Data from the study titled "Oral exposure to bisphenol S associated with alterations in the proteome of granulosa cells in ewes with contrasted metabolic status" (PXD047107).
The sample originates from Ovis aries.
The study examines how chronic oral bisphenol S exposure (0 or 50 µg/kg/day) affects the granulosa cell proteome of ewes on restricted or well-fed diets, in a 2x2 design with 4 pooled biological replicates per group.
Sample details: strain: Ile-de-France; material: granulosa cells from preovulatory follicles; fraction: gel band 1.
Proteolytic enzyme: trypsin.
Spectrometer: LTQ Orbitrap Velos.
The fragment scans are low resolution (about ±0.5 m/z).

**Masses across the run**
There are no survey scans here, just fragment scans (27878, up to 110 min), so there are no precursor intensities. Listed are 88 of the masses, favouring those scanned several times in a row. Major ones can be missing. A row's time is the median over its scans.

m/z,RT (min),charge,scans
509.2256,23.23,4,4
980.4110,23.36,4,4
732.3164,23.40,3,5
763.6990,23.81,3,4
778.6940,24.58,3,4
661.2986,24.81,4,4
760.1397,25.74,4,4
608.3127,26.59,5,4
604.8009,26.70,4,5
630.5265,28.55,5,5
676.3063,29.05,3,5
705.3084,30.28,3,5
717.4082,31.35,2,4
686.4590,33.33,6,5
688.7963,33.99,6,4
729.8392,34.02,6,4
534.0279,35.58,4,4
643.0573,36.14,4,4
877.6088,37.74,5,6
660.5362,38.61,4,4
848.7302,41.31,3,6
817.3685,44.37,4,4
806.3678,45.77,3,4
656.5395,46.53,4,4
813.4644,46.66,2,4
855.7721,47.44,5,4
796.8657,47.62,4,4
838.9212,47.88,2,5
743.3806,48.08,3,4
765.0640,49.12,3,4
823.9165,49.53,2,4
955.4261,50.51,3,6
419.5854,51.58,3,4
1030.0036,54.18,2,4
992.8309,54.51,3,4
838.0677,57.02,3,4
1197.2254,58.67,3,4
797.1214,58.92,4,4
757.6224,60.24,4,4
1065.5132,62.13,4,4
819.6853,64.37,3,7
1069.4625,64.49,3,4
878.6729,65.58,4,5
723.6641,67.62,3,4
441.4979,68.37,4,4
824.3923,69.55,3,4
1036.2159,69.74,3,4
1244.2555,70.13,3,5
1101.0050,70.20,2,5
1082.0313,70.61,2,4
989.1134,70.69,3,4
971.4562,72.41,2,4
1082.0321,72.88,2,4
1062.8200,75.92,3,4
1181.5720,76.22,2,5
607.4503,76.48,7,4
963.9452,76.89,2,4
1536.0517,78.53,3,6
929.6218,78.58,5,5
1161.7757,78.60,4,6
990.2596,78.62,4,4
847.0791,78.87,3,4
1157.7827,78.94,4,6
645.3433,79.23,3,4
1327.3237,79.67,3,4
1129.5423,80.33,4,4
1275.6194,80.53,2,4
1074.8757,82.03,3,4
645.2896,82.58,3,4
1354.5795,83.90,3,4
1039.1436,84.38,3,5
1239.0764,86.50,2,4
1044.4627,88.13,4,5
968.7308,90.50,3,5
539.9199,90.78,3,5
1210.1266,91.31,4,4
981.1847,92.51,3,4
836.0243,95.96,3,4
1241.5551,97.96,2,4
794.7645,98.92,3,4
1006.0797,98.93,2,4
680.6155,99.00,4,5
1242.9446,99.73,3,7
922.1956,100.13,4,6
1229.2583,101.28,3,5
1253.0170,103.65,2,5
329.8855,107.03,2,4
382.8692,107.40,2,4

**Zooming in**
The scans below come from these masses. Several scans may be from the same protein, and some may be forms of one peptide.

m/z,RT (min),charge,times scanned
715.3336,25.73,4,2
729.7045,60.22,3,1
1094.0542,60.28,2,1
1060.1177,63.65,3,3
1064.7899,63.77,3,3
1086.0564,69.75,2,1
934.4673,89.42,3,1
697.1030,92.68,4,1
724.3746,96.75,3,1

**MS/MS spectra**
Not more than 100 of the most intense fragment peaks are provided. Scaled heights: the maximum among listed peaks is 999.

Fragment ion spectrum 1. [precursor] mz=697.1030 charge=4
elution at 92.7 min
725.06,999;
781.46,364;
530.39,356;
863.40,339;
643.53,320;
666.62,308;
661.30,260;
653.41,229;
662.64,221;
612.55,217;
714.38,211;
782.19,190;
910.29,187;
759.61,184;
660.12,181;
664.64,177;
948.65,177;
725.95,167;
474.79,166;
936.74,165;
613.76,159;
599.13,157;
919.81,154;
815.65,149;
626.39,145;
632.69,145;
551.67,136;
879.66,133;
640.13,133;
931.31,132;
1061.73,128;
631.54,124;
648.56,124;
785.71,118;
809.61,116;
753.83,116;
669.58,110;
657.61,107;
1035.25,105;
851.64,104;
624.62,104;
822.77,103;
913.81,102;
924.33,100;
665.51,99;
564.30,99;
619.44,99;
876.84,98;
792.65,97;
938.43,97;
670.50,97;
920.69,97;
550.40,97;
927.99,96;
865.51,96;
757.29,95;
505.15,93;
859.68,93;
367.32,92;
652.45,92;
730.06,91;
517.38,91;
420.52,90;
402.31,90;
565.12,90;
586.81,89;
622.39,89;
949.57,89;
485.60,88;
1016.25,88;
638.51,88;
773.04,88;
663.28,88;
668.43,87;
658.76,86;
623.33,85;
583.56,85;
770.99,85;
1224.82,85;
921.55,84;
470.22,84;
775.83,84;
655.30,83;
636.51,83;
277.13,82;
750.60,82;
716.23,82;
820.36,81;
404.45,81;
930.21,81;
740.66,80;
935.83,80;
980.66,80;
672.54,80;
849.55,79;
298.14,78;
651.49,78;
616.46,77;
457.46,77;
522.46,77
Peptide: IPSKMDFELYLGYEYVTALQNLR, carrying a sodium ion in place of a proton (+21.982 Da) at an undetermined site, highly likely, 90%
Source protein: Signal recognition particle receptor subunit beta (JEQ12_001804, A0A836AQP3)
Interpreted peaks: 298.14 -> b3; 402.31 -> y3; 522.46 -> b9-H2O++; 530.39 -> y4; 643.53 -> y5; 669.58 -> b11++; 672.54 -> b6; 714.38 -> y6; 725.06 -> y12++; 781.46 -> y13++; 815.65 -> y7; 863.40 -> y14++; 919.81 -> y15++; 936.74 -> b15++; 948.65 -> b8; 949.57 -> b8 isotope; 1061.73 -> b9; 1224.82 -> b10

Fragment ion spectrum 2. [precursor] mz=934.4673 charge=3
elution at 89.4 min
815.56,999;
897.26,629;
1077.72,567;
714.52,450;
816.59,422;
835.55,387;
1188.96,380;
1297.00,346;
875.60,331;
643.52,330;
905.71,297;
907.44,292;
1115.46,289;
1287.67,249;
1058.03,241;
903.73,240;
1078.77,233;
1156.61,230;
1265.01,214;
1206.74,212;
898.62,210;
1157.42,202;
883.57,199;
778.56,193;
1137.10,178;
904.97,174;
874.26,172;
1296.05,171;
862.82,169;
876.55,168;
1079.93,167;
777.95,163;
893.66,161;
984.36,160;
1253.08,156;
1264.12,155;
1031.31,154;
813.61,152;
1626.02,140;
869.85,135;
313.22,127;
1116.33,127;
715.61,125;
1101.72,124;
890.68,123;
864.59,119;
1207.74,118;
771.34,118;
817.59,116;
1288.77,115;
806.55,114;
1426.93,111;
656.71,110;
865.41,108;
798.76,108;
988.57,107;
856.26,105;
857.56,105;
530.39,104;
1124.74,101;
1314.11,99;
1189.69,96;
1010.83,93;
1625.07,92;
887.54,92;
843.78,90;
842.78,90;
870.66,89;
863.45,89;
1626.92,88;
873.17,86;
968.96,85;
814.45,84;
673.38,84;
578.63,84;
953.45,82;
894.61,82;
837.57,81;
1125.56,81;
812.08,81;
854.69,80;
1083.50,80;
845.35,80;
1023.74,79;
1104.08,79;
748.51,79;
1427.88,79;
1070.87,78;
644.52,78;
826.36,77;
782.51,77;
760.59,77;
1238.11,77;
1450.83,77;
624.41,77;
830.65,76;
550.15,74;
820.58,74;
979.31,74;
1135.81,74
Against scan 1, this peptide measures about 16.00 Da heavier. Shared peaks include scan 1's y4, y5, y6 and y7.
Peptide: IPSKM[+15.9949]DFELYLGYEYVTALQNLR, carrying a sodium ion in place of a proton (+21.982 Da) at an undetermined site, highly likely, 90%
Source protein: Signal recognition particle receptor subunit beta (JEQ12_001804, A0A836AQP3)
Interpreted peaks: 530.39 -> y4; 643.52 -> y5; 644.52 -> y5 isotope; 714.52 -> y6; 715.61 -> y6 isotope; 798.76 -> b13++; 815.56 -> y7; 816.59 -> y7 isotope; 835.55 -> b7 or y20+++; 897.26 -> y22+++; 984.36 -> y16++; 1077.72 -> y9; 1078.77 -> y9 isotope; 1115.46 -> y18++; 1188.96 -> y19++; 1189.69 -> y10-NH3; 1206.74 -> y10; 1207.74 -> y10 isotope; 1426.93 -> y12; 1427.88 -> y12 isotope

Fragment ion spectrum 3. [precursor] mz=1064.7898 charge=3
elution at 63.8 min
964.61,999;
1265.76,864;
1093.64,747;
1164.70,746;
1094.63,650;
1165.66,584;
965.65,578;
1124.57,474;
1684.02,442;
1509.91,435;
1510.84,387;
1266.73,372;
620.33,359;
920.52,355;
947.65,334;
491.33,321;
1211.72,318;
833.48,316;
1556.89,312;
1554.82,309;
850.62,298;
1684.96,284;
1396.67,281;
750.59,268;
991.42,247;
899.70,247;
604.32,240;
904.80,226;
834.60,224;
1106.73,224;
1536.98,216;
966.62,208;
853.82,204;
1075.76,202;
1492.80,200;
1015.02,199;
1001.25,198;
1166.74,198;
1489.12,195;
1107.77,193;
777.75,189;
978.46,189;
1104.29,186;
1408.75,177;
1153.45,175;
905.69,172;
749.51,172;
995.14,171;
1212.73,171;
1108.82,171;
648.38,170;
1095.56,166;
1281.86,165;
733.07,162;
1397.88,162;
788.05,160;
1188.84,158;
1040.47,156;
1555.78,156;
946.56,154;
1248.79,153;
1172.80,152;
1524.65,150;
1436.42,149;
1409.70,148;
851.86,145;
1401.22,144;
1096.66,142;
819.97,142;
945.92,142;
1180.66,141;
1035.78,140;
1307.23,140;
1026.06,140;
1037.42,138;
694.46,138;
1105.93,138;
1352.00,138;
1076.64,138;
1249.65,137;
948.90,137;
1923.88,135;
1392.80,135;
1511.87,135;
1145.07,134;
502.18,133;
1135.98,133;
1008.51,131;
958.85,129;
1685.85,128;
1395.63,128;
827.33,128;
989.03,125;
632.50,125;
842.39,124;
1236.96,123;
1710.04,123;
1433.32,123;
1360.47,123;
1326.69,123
Peptide: TKC[+57.0215]D[+14.0157]QWSGFSGGAIEC[+57.0215]ETAENTEEC[+57.0215]IAK, about even, 45%; or TK[+14.0157]C[+57.0215]DQWSGFSGGAIEC[+57.0215]ETAENTEEC[+57.0215]IAK, about even, 40%
Localization is not certain.
Source protein: Signal recognition particle receptor subunit beta (JEQ12_001804, A0A836AQP3)
Interpreted peaks for the leading candidate: 491.33 -> y4; 620.33 -> y5; 749.51 -> y6; 819.97 -> b15++; 833.48 -> b6; 850.62 -> y7; 920.52 -> b7; 946.56 -> y8-H2O; 964.61 -> y8; 965.65 -> y8 isotope; 1015.02 -> b18++; 1093.64 -> y9; 1094.63 -> y9 isotope; 1124.57 -> b9; 1164.70 -> y10; 1165.66 -> y10 isotope; 1180.66 -> y22++; 1211.72 -> b10; 1212.73 -> b10 isotope; 1265.76 -> y11; 1266.73 -> y11 isotope; 1352.00 -> b24++; 1396.67 -> b13; 1509.91 -> b14; 1510.84 -> b14 isotope; 1554.82 -> y13; 1555.78 -> y13 isotope; 1684.02 -> y14; 1684.96 -> y14 isotope

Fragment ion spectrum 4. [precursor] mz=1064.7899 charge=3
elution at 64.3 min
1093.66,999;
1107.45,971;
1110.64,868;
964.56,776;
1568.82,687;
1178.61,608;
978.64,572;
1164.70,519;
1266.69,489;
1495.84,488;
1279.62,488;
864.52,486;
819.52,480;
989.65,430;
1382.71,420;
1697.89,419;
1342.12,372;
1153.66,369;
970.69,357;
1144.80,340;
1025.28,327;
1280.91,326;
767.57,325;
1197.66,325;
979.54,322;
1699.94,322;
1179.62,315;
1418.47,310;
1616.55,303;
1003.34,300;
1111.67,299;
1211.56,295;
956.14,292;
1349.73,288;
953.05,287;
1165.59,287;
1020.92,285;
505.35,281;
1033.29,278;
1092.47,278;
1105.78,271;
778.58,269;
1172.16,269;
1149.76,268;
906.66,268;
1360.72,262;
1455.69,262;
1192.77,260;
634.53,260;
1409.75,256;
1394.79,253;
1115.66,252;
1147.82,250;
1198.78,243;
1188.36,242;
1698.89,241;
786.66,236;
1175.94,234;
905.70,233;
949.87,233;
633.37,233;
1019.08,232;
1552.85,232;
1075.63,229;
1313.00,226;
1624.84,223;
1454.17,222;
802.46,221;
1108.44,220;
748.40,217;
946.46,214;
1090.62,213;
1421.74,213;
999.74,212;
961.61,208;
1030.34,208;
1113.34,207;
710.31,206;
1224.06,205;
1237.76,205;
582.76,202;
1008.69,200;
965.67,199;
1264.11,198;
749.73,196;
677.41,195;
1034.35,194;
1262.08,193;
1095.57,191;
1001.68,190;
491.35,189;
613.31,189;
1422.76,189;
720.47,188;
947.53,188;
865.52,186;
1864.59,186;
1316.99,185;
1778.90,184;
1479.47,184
Peptide: TKC[+57.0215]DQWSGFSGGAIEC[+71.0371]ETAENTEEC[+57.0215]IAK, more likely than not, 70%
Source protein: Signal recognition particle receptor subunit beta (JEQ12_001804, A0A836AQP3), if the peptide is right
Interpreted peaks: 491.35 -> y4; 505.35 -> b4; 633.37 -> b5; 748.40 -> b14++; 802.46 -> b6-NH3; 819.52 -> b6; 964.56 -> y8; 965.67 -> y8 isotope; 1033.29 -> y19-H2O++; 1075.63 -> y9-H2O; 1093.66 -> y9; 1110.64 -> b9; 1111.67 -> b9 isotope; 1164.70 -> y10; 1165.59 -> y10 isotope; 1172.16 -> b21++; 1197.66 -> b10; 1198.78 -> b10 isotope; 1280.91 -> y23++; 1382.71 -> b13; 1394.79 -> y12; 1479.47 -> b26-H2O++; 1495.84 -> b14; 1568.82 -> y13; 1624.84 -> b15; 1697.89 -> y14; 1698.89 -> y14 isotope

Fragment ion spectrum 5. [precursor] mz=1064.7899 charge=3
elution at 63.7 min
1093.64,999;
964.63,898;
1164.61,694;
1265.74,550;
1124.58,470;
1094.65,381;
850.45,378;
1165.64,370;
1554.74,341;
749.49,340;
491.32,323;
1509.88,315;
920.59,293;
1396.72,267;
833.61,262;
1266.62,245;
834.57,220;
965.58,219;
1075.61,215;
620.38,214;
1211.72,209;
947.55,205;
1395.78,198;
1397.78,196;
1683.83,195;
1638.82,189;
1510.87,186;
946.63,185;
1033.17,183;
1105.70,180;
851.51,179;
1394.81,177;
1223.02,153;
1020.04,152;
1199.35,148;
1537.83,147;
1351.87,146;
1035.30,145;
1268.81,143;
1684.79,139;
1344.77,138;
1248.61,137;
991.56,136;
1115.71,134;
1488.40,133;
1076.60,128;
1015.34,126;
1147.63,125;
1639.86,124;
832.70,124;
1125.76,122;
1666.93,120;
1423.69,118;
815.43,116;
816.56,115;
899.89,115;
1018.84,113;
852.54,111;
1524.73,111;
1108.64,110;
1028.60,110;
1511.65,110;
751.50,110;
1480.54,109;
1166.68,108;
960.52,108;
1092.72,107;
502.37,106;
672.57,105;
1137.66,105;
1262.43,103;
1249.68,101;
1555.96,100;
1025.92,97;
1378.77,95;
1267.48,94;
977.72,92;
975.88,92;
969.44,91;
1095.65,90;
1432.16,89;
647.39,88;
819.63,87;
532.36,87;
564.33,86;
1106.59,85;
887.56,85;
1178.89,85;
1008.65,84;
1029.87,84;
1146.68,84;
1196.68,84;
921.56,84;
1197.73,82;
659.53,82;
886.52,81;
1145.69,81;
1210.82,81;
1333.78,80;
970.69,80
Peptide: TKC[+57.0215]D[+14.0157]QWSGFSGGAIEC[+57.0215]ETAENTEEC[+57.0215]IAK, about even, 50%; or TK[+14.0157]C[+57.0215]DQWSGFSGGAIEC[+57.0215]ETAENTEEC[+57.0215]IAK, about even, 40%
Localization is not certain.
Source protein: Signal recognition particle receptor subunit beta (JEQ12_001804, A0A836AQP3)
Interpreted peaks for the leading candidate: 491.32 -> y4; 502.37 -> b4-NH3; 620.38 -> y5; 647.39 -> b5; 749.49 -> y6; 850.45 -> y7; 851.51 -> y7 isotope; 920.59 -> b7; 921.56 -> b7 isotope; 947.55 -> y8-NH3; 960.52 -> b8-NH3; 964.63 -> y8 or b17++; 991.56 -> y18++; 1015.34 -> b18++; 1035.30 -> y19++; 1075.61 -> y9-H2O; 1076.60 -> y9-H2O isotope; 1093.64 -> y9; 1094.65 -> y9 isotope; 1108.64 -> y20++; 1124.58 -> b9; 1125.76 -> b9 isotope; 1146.68 -> y10-H2O; 1147.63 -> y10-NH3; 1164.61 -> y10; 1165.64 -> y10 isotope; 1211.72 -> b10; 1265.74 -> y11; 1266.62 -> y11 isotope; 1268.81 -> b11; 1351.87 -> b24++; 1378.77 -> b13-H2O; 1394.81 -> y12; 1396.72 -> b13; 1397.78 -> b13 isotope; 1488.40 -> b26++; 1509.88 -> b14; 1510.87 -> b14 isotope; 1554.74 -> y13; 1638.82 -> b15; 1639.86 -> b15 isotope; 1683.83 -> y14; 1684.79 -> y14 isotope

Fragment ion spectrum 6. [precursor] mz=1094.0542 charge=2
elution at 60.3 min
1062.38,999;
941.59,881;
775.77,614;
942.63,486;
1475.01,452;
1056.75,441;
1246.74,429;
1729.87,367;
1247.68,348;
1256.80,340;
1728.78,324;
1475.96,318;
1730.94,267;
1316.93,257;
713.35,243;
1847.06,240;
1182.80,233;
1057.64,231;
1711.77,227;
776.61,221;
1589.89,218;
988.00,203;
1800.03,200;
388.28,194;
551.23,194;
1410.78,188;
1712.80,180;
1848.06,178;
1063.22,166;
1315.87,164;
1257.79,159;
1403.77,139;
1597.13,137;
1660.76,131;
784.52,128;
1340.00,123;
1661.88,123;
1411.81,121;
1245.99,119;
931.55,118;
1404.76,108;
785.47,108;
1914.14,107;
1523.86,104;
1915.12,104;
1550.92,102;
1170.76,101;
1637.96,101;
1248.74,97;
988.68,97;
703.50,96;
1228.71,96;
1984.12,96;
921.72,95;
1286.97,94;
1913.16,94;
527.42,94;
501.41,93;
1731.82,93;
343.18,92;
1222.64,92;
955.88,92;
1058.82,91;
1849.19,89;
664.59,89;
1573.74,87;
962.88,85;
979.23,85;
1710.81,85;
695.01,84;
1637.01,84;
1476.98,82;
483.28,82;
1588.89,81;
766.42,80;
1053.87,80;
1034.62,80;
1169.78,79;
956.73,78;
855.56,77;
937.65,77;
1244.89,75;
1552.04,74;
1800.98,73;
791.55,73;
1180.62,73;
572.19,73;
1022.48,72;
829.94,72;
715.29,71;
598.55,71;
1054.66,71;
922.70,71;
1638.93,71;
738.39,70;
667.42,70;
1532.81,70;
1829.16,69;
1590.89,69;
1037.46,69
Peptide: IVKGEADAM[+15.9949]SLDGGYLYIAGK, almost certain, 99%
Source protein: Signal recognition particle receptor subunit beta (JEQ12_001804, A0A836AQP3)
Interpreted peaks: 388.28 -> y4; 527.42 -> b5; 551.23 -> y5; 598.55 -> b6; 664.59 -> y6; 713.35 -> b7; 766.42 -> b8-H2O; 784.52 -> b8; 931.55 -> b9; 941.59 -> y9; 942.63 -> y9 isotope; 1056.75 -> y10; 1057.64 -> y10 isotope; 1169.78 -> y11; 1228.71 -> b12-H2O; 1246.74 -> b12; 1247.68 -> b12 isotope; 1256.80 -> y12; 1257.79 -> y12 isotope; 1403.77 -> y13; 1404.76 -> y13 isotope; 1475.01 -> y14; 1475.96 -> y14 isotope; 1523.86 -> b15; 1589.89 -> y15; 1590.89 -> y15 isotope; 1637.01 -> b16; 1637.96 -> b16 isotope; 1660.76 -> y16; 1661.88 -> y16 isotope; 1800.03 -> b17; 1800.98 -> b17 isotope; 1829.16 -> y18-H2O; 1847.06 -> y18; 1848.06 -> y18 isotope; 1913.16 -> b18; 1914.14 -> b18 isotope; 1984.12 -> b19

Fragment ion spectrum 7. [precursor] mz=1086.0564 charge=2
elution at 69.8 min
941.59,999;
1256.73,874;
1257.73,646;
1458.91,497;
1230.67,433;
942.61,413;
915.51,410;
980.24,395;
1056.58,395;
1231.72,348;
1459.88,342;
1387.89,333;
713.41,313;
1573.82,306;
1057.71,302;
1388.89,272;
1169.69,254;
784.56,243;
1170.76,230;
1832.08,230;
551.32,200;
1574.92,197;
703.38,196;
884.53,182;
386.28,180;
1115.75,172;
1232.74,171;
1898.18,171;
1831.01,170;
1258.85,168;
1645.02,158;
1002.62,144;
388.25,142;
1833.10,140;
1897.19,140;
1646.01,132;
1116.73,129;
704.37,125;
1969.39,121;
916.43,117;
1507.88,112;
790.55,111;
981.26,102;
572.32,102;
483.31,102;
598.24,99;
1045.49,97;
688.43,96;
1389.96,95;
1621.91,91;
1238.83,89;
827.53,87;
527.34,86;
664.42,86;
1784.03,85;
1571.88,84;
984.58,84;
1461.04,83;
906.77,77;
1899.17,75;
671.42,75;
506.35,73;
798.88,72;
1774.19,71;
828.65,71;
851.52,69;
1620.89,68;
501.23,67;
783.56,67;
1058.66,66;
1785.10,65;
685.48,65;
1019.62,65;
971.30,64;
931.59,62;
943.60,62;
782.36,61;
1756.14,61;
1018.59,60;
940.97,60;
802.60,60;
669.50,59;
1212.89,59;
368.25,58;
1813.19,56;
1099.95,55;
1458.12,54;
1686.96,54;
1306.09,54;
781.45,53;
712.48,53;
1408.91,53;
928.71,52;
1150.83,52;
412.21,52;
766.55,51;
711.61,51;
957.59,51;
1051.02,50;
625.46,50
Compared with scan 6, this peptide measures about 16.00 Da lighter. Recurring here: scan 6's b8, y4, y5, y6, y9, y10, y11 and y12. Shifted by that mass: scan 6's b9 to 915.51, b12 to 1230.67, b15 to 1507.88, b16 to 1620.89, b17 to 1784.03.
Peptide: IVKGEADAMSLDGGYLYIAGK, almost certain, 99%
Source protein: Signal recognition particle receptor subunit beta (JEQ12_001804, A0A836AQP3)
Interpreted peaks: 388.25 -> y4; 527.34 -> b5; 551.32 -> y5; 664.42 -> y6; 685.48 -> a7; 713.41 -> b7; 766.55 -> b8-H2O; 784.56 -> b8; 827.53 -> y7; 884.53 -> y8; 915.51 -> b9; 916.43 -> b9 isotope; 941.59 -> y9; 942.61 -> y9 isotope; 980.24 -> y19++; 984.58 -> b10-H2O; 1002.62 -> b10; 1056.58 -> y10; 1057.71 -> y10 isotope; 1115.75 -> b11; 1116.73 -> b11 isotope; 1169.69 -> y11; 1170.76 -> y11 isotope; 1230.67 -> b12; 1231.72 -> b12 isotope; 1256.73 -> y12; 1257.73 -> y12 isotope; 1387.89 -> y13; 1388.89 -> y13 isotope; 1458.91 -> y14; 1459.88 -> y14 isotope; 1507.88 -> b15; 1573.82 -> y15; 1574.92 -> y15 isotope; 1620.89 -> b16; 1645.02 -> y16; 1646.01 -> y16 isotope; 1784.03 -> b17; 1785.10 -> b17 isotope; 1831.01 -> y18; 1832.08 -> y18 isotope

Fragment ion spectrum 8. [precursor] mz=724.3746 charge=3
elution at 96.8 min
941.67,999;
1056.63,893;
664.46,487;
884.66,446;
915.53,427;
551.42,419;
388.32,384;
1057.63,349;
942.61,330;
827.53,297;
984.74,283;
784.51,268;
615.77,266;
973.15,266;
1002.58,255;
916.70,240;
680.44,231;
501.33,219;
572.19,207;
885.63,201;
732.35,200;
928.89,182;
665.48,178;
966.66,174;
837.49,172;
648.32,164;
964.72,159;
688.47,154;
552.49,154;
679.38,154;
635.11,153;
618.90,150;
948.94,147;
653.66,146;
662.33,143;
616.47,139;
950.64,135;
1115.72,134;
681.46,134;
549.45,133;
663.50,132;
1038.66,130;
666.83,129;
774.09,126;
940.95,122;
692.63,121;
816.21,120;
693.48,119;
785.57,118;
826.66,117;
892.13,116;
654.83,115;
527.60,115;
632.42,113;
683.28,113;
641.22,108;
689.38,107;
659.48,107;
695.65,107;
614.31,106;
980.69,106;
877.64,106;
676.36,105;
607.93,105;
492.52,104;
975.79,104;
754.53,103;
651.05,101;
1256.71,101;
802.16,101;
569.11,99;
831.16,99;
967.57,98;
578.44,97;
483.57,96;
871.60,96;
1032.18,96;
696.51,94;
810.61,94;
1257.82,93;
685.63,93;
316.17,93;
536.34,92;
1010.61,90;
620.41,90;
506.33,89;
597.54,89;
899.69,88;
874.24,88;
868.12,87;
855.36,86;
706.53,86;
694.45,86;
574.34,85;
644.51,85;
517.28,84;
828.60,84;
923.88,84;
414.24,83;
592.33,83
The same neutral mass as scan 7, in a different charge state, but 27 min later. The peaks in common include scan 7's y4, y5, y6, y7, y8, y9, y10 and y12.
Peptide: IVKGEADAMSLDGGYLYIAGK, almost certain, 99%
Source protein: Signal recognition particle receptor subunit beta (JEQ12_001804, A0A836AQP3)
Interpreted peaks: 388.32 -> y4; 551.42 -> y5; 552.49 -> y5 isotope; 644.51 -> b13++; 664.46 -> y6; 665.48 -> y6 isotope; 754.53 -> b15++; 784.51 -> b8; 785.57 -> b8 isotope; 827.53 -> y7; 828.60 -> y7 isotope; 884.66 -> y8; 885.63 -> y8 isotope; 915.53 -> b9; 916.70 -> b9 isotope; 941.67 -> y9; 942.61 -> y9 isotope; 984.74 -> b19++; 1002.58 -> b10; 1056.63 -> y10; 1057.63 -> y10 isotope; 1115.72 -> b11; 1256.71 -> y12; 1257.82 -> y12 isotope

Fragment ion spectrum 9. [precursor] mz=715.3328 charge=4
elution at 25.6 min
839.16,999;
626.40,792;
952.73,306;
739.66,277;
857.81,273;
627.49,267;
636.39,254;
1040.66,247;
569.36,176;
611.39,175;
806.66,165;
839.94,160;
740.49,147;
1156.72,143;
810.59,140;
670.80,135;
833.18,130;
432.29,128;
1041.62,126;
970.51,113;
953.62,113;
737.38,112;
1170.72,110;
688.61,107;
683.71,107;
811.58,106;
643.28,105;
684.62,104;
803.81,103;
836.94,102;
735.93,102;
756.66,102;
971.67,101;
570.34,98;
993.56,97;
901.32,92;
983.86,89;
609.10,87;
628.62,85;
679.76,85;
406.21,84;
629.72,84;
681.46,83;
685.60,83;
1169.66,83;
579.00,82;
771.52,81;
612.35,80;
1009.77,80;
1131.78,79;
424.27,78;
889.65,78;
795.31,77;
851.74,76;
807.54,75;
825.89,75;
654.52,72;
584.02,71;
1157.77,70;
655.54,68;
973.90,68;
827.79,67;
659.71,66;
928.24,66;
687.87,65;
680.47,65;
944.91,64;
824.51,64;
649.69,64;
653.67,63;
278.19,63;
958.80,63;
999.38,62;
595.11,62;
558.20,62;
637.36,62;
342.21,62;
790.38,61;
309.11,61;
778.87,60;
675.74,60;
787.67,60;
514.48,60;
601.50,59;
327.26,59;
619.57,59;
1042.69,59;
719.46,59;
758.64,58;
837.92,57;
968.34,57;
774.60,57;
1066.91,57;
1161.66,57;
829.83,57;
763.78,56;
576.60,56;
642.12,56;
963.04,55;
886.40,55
Peptide: ESKPPDTSTDEC[+57.0215]KVKWC[+57.0215]AIGHQER, almost certain, 99%
Source protein: Signal recognition particle receptor subunit beta (JEQ12_001804, A0A836AQP3)
Interpreted peaks: 327.26 -> b3-H2O; 424.27 -> b4-H2O; 432.29 -> y3; 569.36 -> y4; 579.00 -> y9++; 626.40 -> y5; 627.49 -> y5 isotope; 636.39 -> b6-H2O; 654.52 -> b6; 756.66 -> y12++; 810.59 -> y7; 824.51 -> b8-H2O; 839.16 -> y21+++; 901.32 -> y14++; 970.51 -> y8; 1156.72 -> y9; 1157.77 -> y9 isotope; 1169.66 -> b11-H2O

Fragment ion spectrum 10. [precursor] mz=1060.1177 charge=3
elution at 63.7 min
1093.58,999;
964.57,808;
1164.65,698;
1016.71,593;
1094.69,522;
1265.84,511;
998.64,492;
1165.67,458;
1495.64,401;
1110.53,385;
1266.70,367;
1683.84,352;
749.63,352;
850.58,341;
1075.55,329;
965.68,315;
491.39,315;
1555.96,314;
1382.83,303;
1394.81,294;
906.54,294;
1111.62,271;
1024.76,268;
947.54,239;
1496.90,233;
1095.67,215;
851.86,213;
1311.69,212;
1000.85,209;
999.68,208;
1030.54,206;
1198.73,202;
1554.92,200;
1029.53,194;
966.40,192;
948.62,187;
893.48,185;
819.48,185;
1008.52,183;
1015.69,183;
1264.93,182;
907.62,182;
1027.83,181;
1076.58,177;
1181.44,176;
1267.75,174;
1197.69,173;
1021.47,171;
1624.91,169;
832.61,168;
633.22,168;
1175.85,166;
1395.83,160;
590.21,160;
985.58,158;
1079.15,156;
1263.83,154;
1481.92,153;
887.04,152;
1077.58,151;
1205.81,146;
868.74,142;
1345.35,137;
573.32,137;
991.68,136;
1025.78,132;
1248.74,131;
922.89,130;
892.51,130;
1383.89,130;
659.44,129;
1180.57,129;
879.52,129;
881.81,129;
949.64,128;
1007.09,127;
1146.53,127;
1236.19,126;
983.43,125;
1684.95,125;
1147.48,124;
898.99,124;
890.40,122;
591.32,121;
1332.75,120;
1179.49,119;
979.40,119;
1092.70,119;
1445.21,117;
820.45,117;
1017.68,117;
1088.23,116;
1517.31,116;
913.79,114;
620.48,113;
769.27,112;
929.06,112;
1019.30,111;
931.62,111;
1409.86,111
Peptide: TKC[+57.0215]DQWSGFSGGAIEC[+57.0215]ETAENTEEC[+57.0215]IAK, almost certain, 99%
Source protein: Signal recognition particle receptor subunit beta (JEQ12_001804, A0A836AQP3)
Interpreted peaks: 491.39 -> y4; 620.48 -> y5; 749.63 -> y6; 819.48 -> b6; 820.45 -> b6 isotope; 850.58 -> y7; 898.99 -> y15++; 906.54 -> b7; 907.62 -> b7 isotope; 947.54 -> y8-NH3; 964.57 -> y8; 965.68 -> y8 isotope; 991.68 -> y18++; 1093.58 -> y9; 1094.69 -> y9 isotope; 1110.53 -> b9; 1111.62 -> b9 isotope; 1164.65 -> y10; 1165.67 -> y10 isotope; 1180.57 -> b10-NH3 or y22++; 1197.69 -> b10; 1265.84 -> y11; 1266.70 -> y11 isotope; 1311.69 -> b12; 1382.83 -> b13; 1383.89 -> b13 isotope; 1394.81 -> y12; 1395.83 -> y12 isotope; 1554.92 -> y13; 1624.91 -> b15; 1683.84 -> y14; 1684.95 -> y14 isotope

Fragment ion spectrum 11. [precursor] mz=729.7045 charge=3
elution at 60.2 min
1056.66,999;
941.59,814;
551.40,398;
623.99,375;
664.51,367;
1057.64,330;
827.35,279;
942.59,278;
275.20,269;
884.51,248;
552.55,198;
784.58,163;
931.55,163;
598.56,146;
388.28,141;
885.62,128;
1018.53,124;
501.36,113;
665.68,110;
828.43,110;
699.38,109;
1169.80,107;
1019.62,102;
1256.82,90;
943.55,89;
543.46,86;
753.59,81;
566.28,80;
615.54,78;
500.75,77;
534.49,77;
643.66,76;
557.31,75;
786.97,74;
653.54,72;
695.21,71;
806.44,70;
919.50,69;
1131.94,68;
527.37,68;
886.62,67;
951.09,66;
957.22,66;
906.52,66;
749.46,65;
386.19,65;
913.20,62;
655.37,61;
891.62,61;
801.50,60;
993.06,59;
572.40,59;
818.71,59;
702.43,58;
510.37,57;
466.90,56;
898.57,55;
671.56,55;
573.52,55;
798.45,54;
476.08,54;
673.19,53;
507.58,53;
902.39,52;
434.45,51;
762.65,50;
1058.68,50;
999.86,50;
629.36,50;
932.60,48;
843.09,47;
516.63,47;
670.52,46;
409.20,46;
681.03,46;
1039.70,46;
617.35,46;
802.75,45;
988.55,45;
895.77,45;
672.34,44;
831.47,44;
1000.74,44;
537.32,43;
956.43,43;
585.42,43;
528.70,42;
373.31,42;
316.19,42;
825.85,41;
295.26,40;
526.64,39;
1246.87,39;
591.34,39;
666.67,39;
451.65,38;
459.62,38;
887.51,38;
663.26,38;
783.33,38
The same neutral mass as scan 6, at another charge and at about the same time. The peaks in common include scan 6's b9, y4, y5, y6, y9, y10, y11 and y12.
Peptide: IVKGEADAM[+15.9949]SLDGGYLYIAGK, almost certain, 99%
Source protein: Signal recognition particle receptor subunit beta (JEQ12_001804, A0A836AQP3)
Interpreted peaks: 275.20 -> y3; 388.28 -> y4; 527.37 -> b5; 551.40 -> y5; 598.56 -> b6; 623.99 -> b12++; 664.51 -> y6; 665.68 -> y6 isotope; 753.59 -> b15-H2O++; 784.58 -> b8; 827.35 -> y7; 828.43 -> y7 isotope; 884.51 -> y8; 885.62 -> y8 isotope; 931.55 -> b9; 932.60 -> b9 isotope; 941.59 -> y9; 942.59 -> y9 isotope; 1018.53 -> b10; 1019.62 -> b10 isotope; 1056.66 -> y10; 1057.64 -> y10 isotope; 1169.80 -> y11; 1256.82 -> y12

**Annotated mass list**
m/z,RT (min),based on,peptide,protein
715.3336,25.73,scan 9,ESKPPDTSTDEC[+57.0215]KVKWC[+57.0215]AIGHQER,Signal recognition particle receptor subunit beta (A0A836AQP3)
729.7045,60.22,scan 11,IVKGEADAM[+15.9949]SLDGGYLYIAGK,Signal recognition particle receptor subunit beta (A0A836AQP3)
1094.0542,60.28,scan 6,IVKGEADAM[+15.9949]SLDGGYLYIAGK,Signal recognition particle receptor subunit beta (A0A836AQP3)
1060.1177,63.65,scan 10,TKC[+57.0215]DQWSGFSGGAIEC[+57.0215]ETAENTEEC[+57.0215]IAK,Signal recognition particle receptor subunit beta (A0A836AQP3)
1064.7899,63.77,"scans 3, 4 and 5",TKC[+57.0215]DQWSGFSGGAIEC[+71.0371]ETAENTEEC[+57.0215]IAK (uncertain),"Signal recognition particle receptor subunit beta (A0A836AQP3), if the peptide is right"
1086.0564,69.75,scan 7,IVKGEADAMSLDGGYLYIAGK,Signal recognition particle receptor subunit beta (A0A836AQP3)
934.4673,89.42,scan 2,IPSKM[+15.9949]DFELYLGYEYVTALQNLR with a sodium ion in place of a proton (+21.982 Da); the site is not settled,Signal recognition particle receptor subunit beta (A0A836AQP3)
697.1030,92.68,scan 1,IPSKMDFELYLGYEYVTALQNLR with a sodium ion in place of a proton (+21.982 Da); the site is not settled,Signal recognition particle receptor subunit beta (A0A836AQP3)
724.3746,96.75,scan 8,IVKGEADAMSLDGGYLYIAGK,Signal recognition particle receptor subunit beta (A0A836AQP3)

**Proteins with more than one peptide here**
- Scans 1, 2, 3, 5, 6, 7, 8, 9, 10 and 11: 4 peptides of Signal recognition particle receptor subunit beta (JEQ12_001804, A0A836AQP3). These scans cover residues 1006-1101 of its 1662 residues. Scan 4 may belong here too.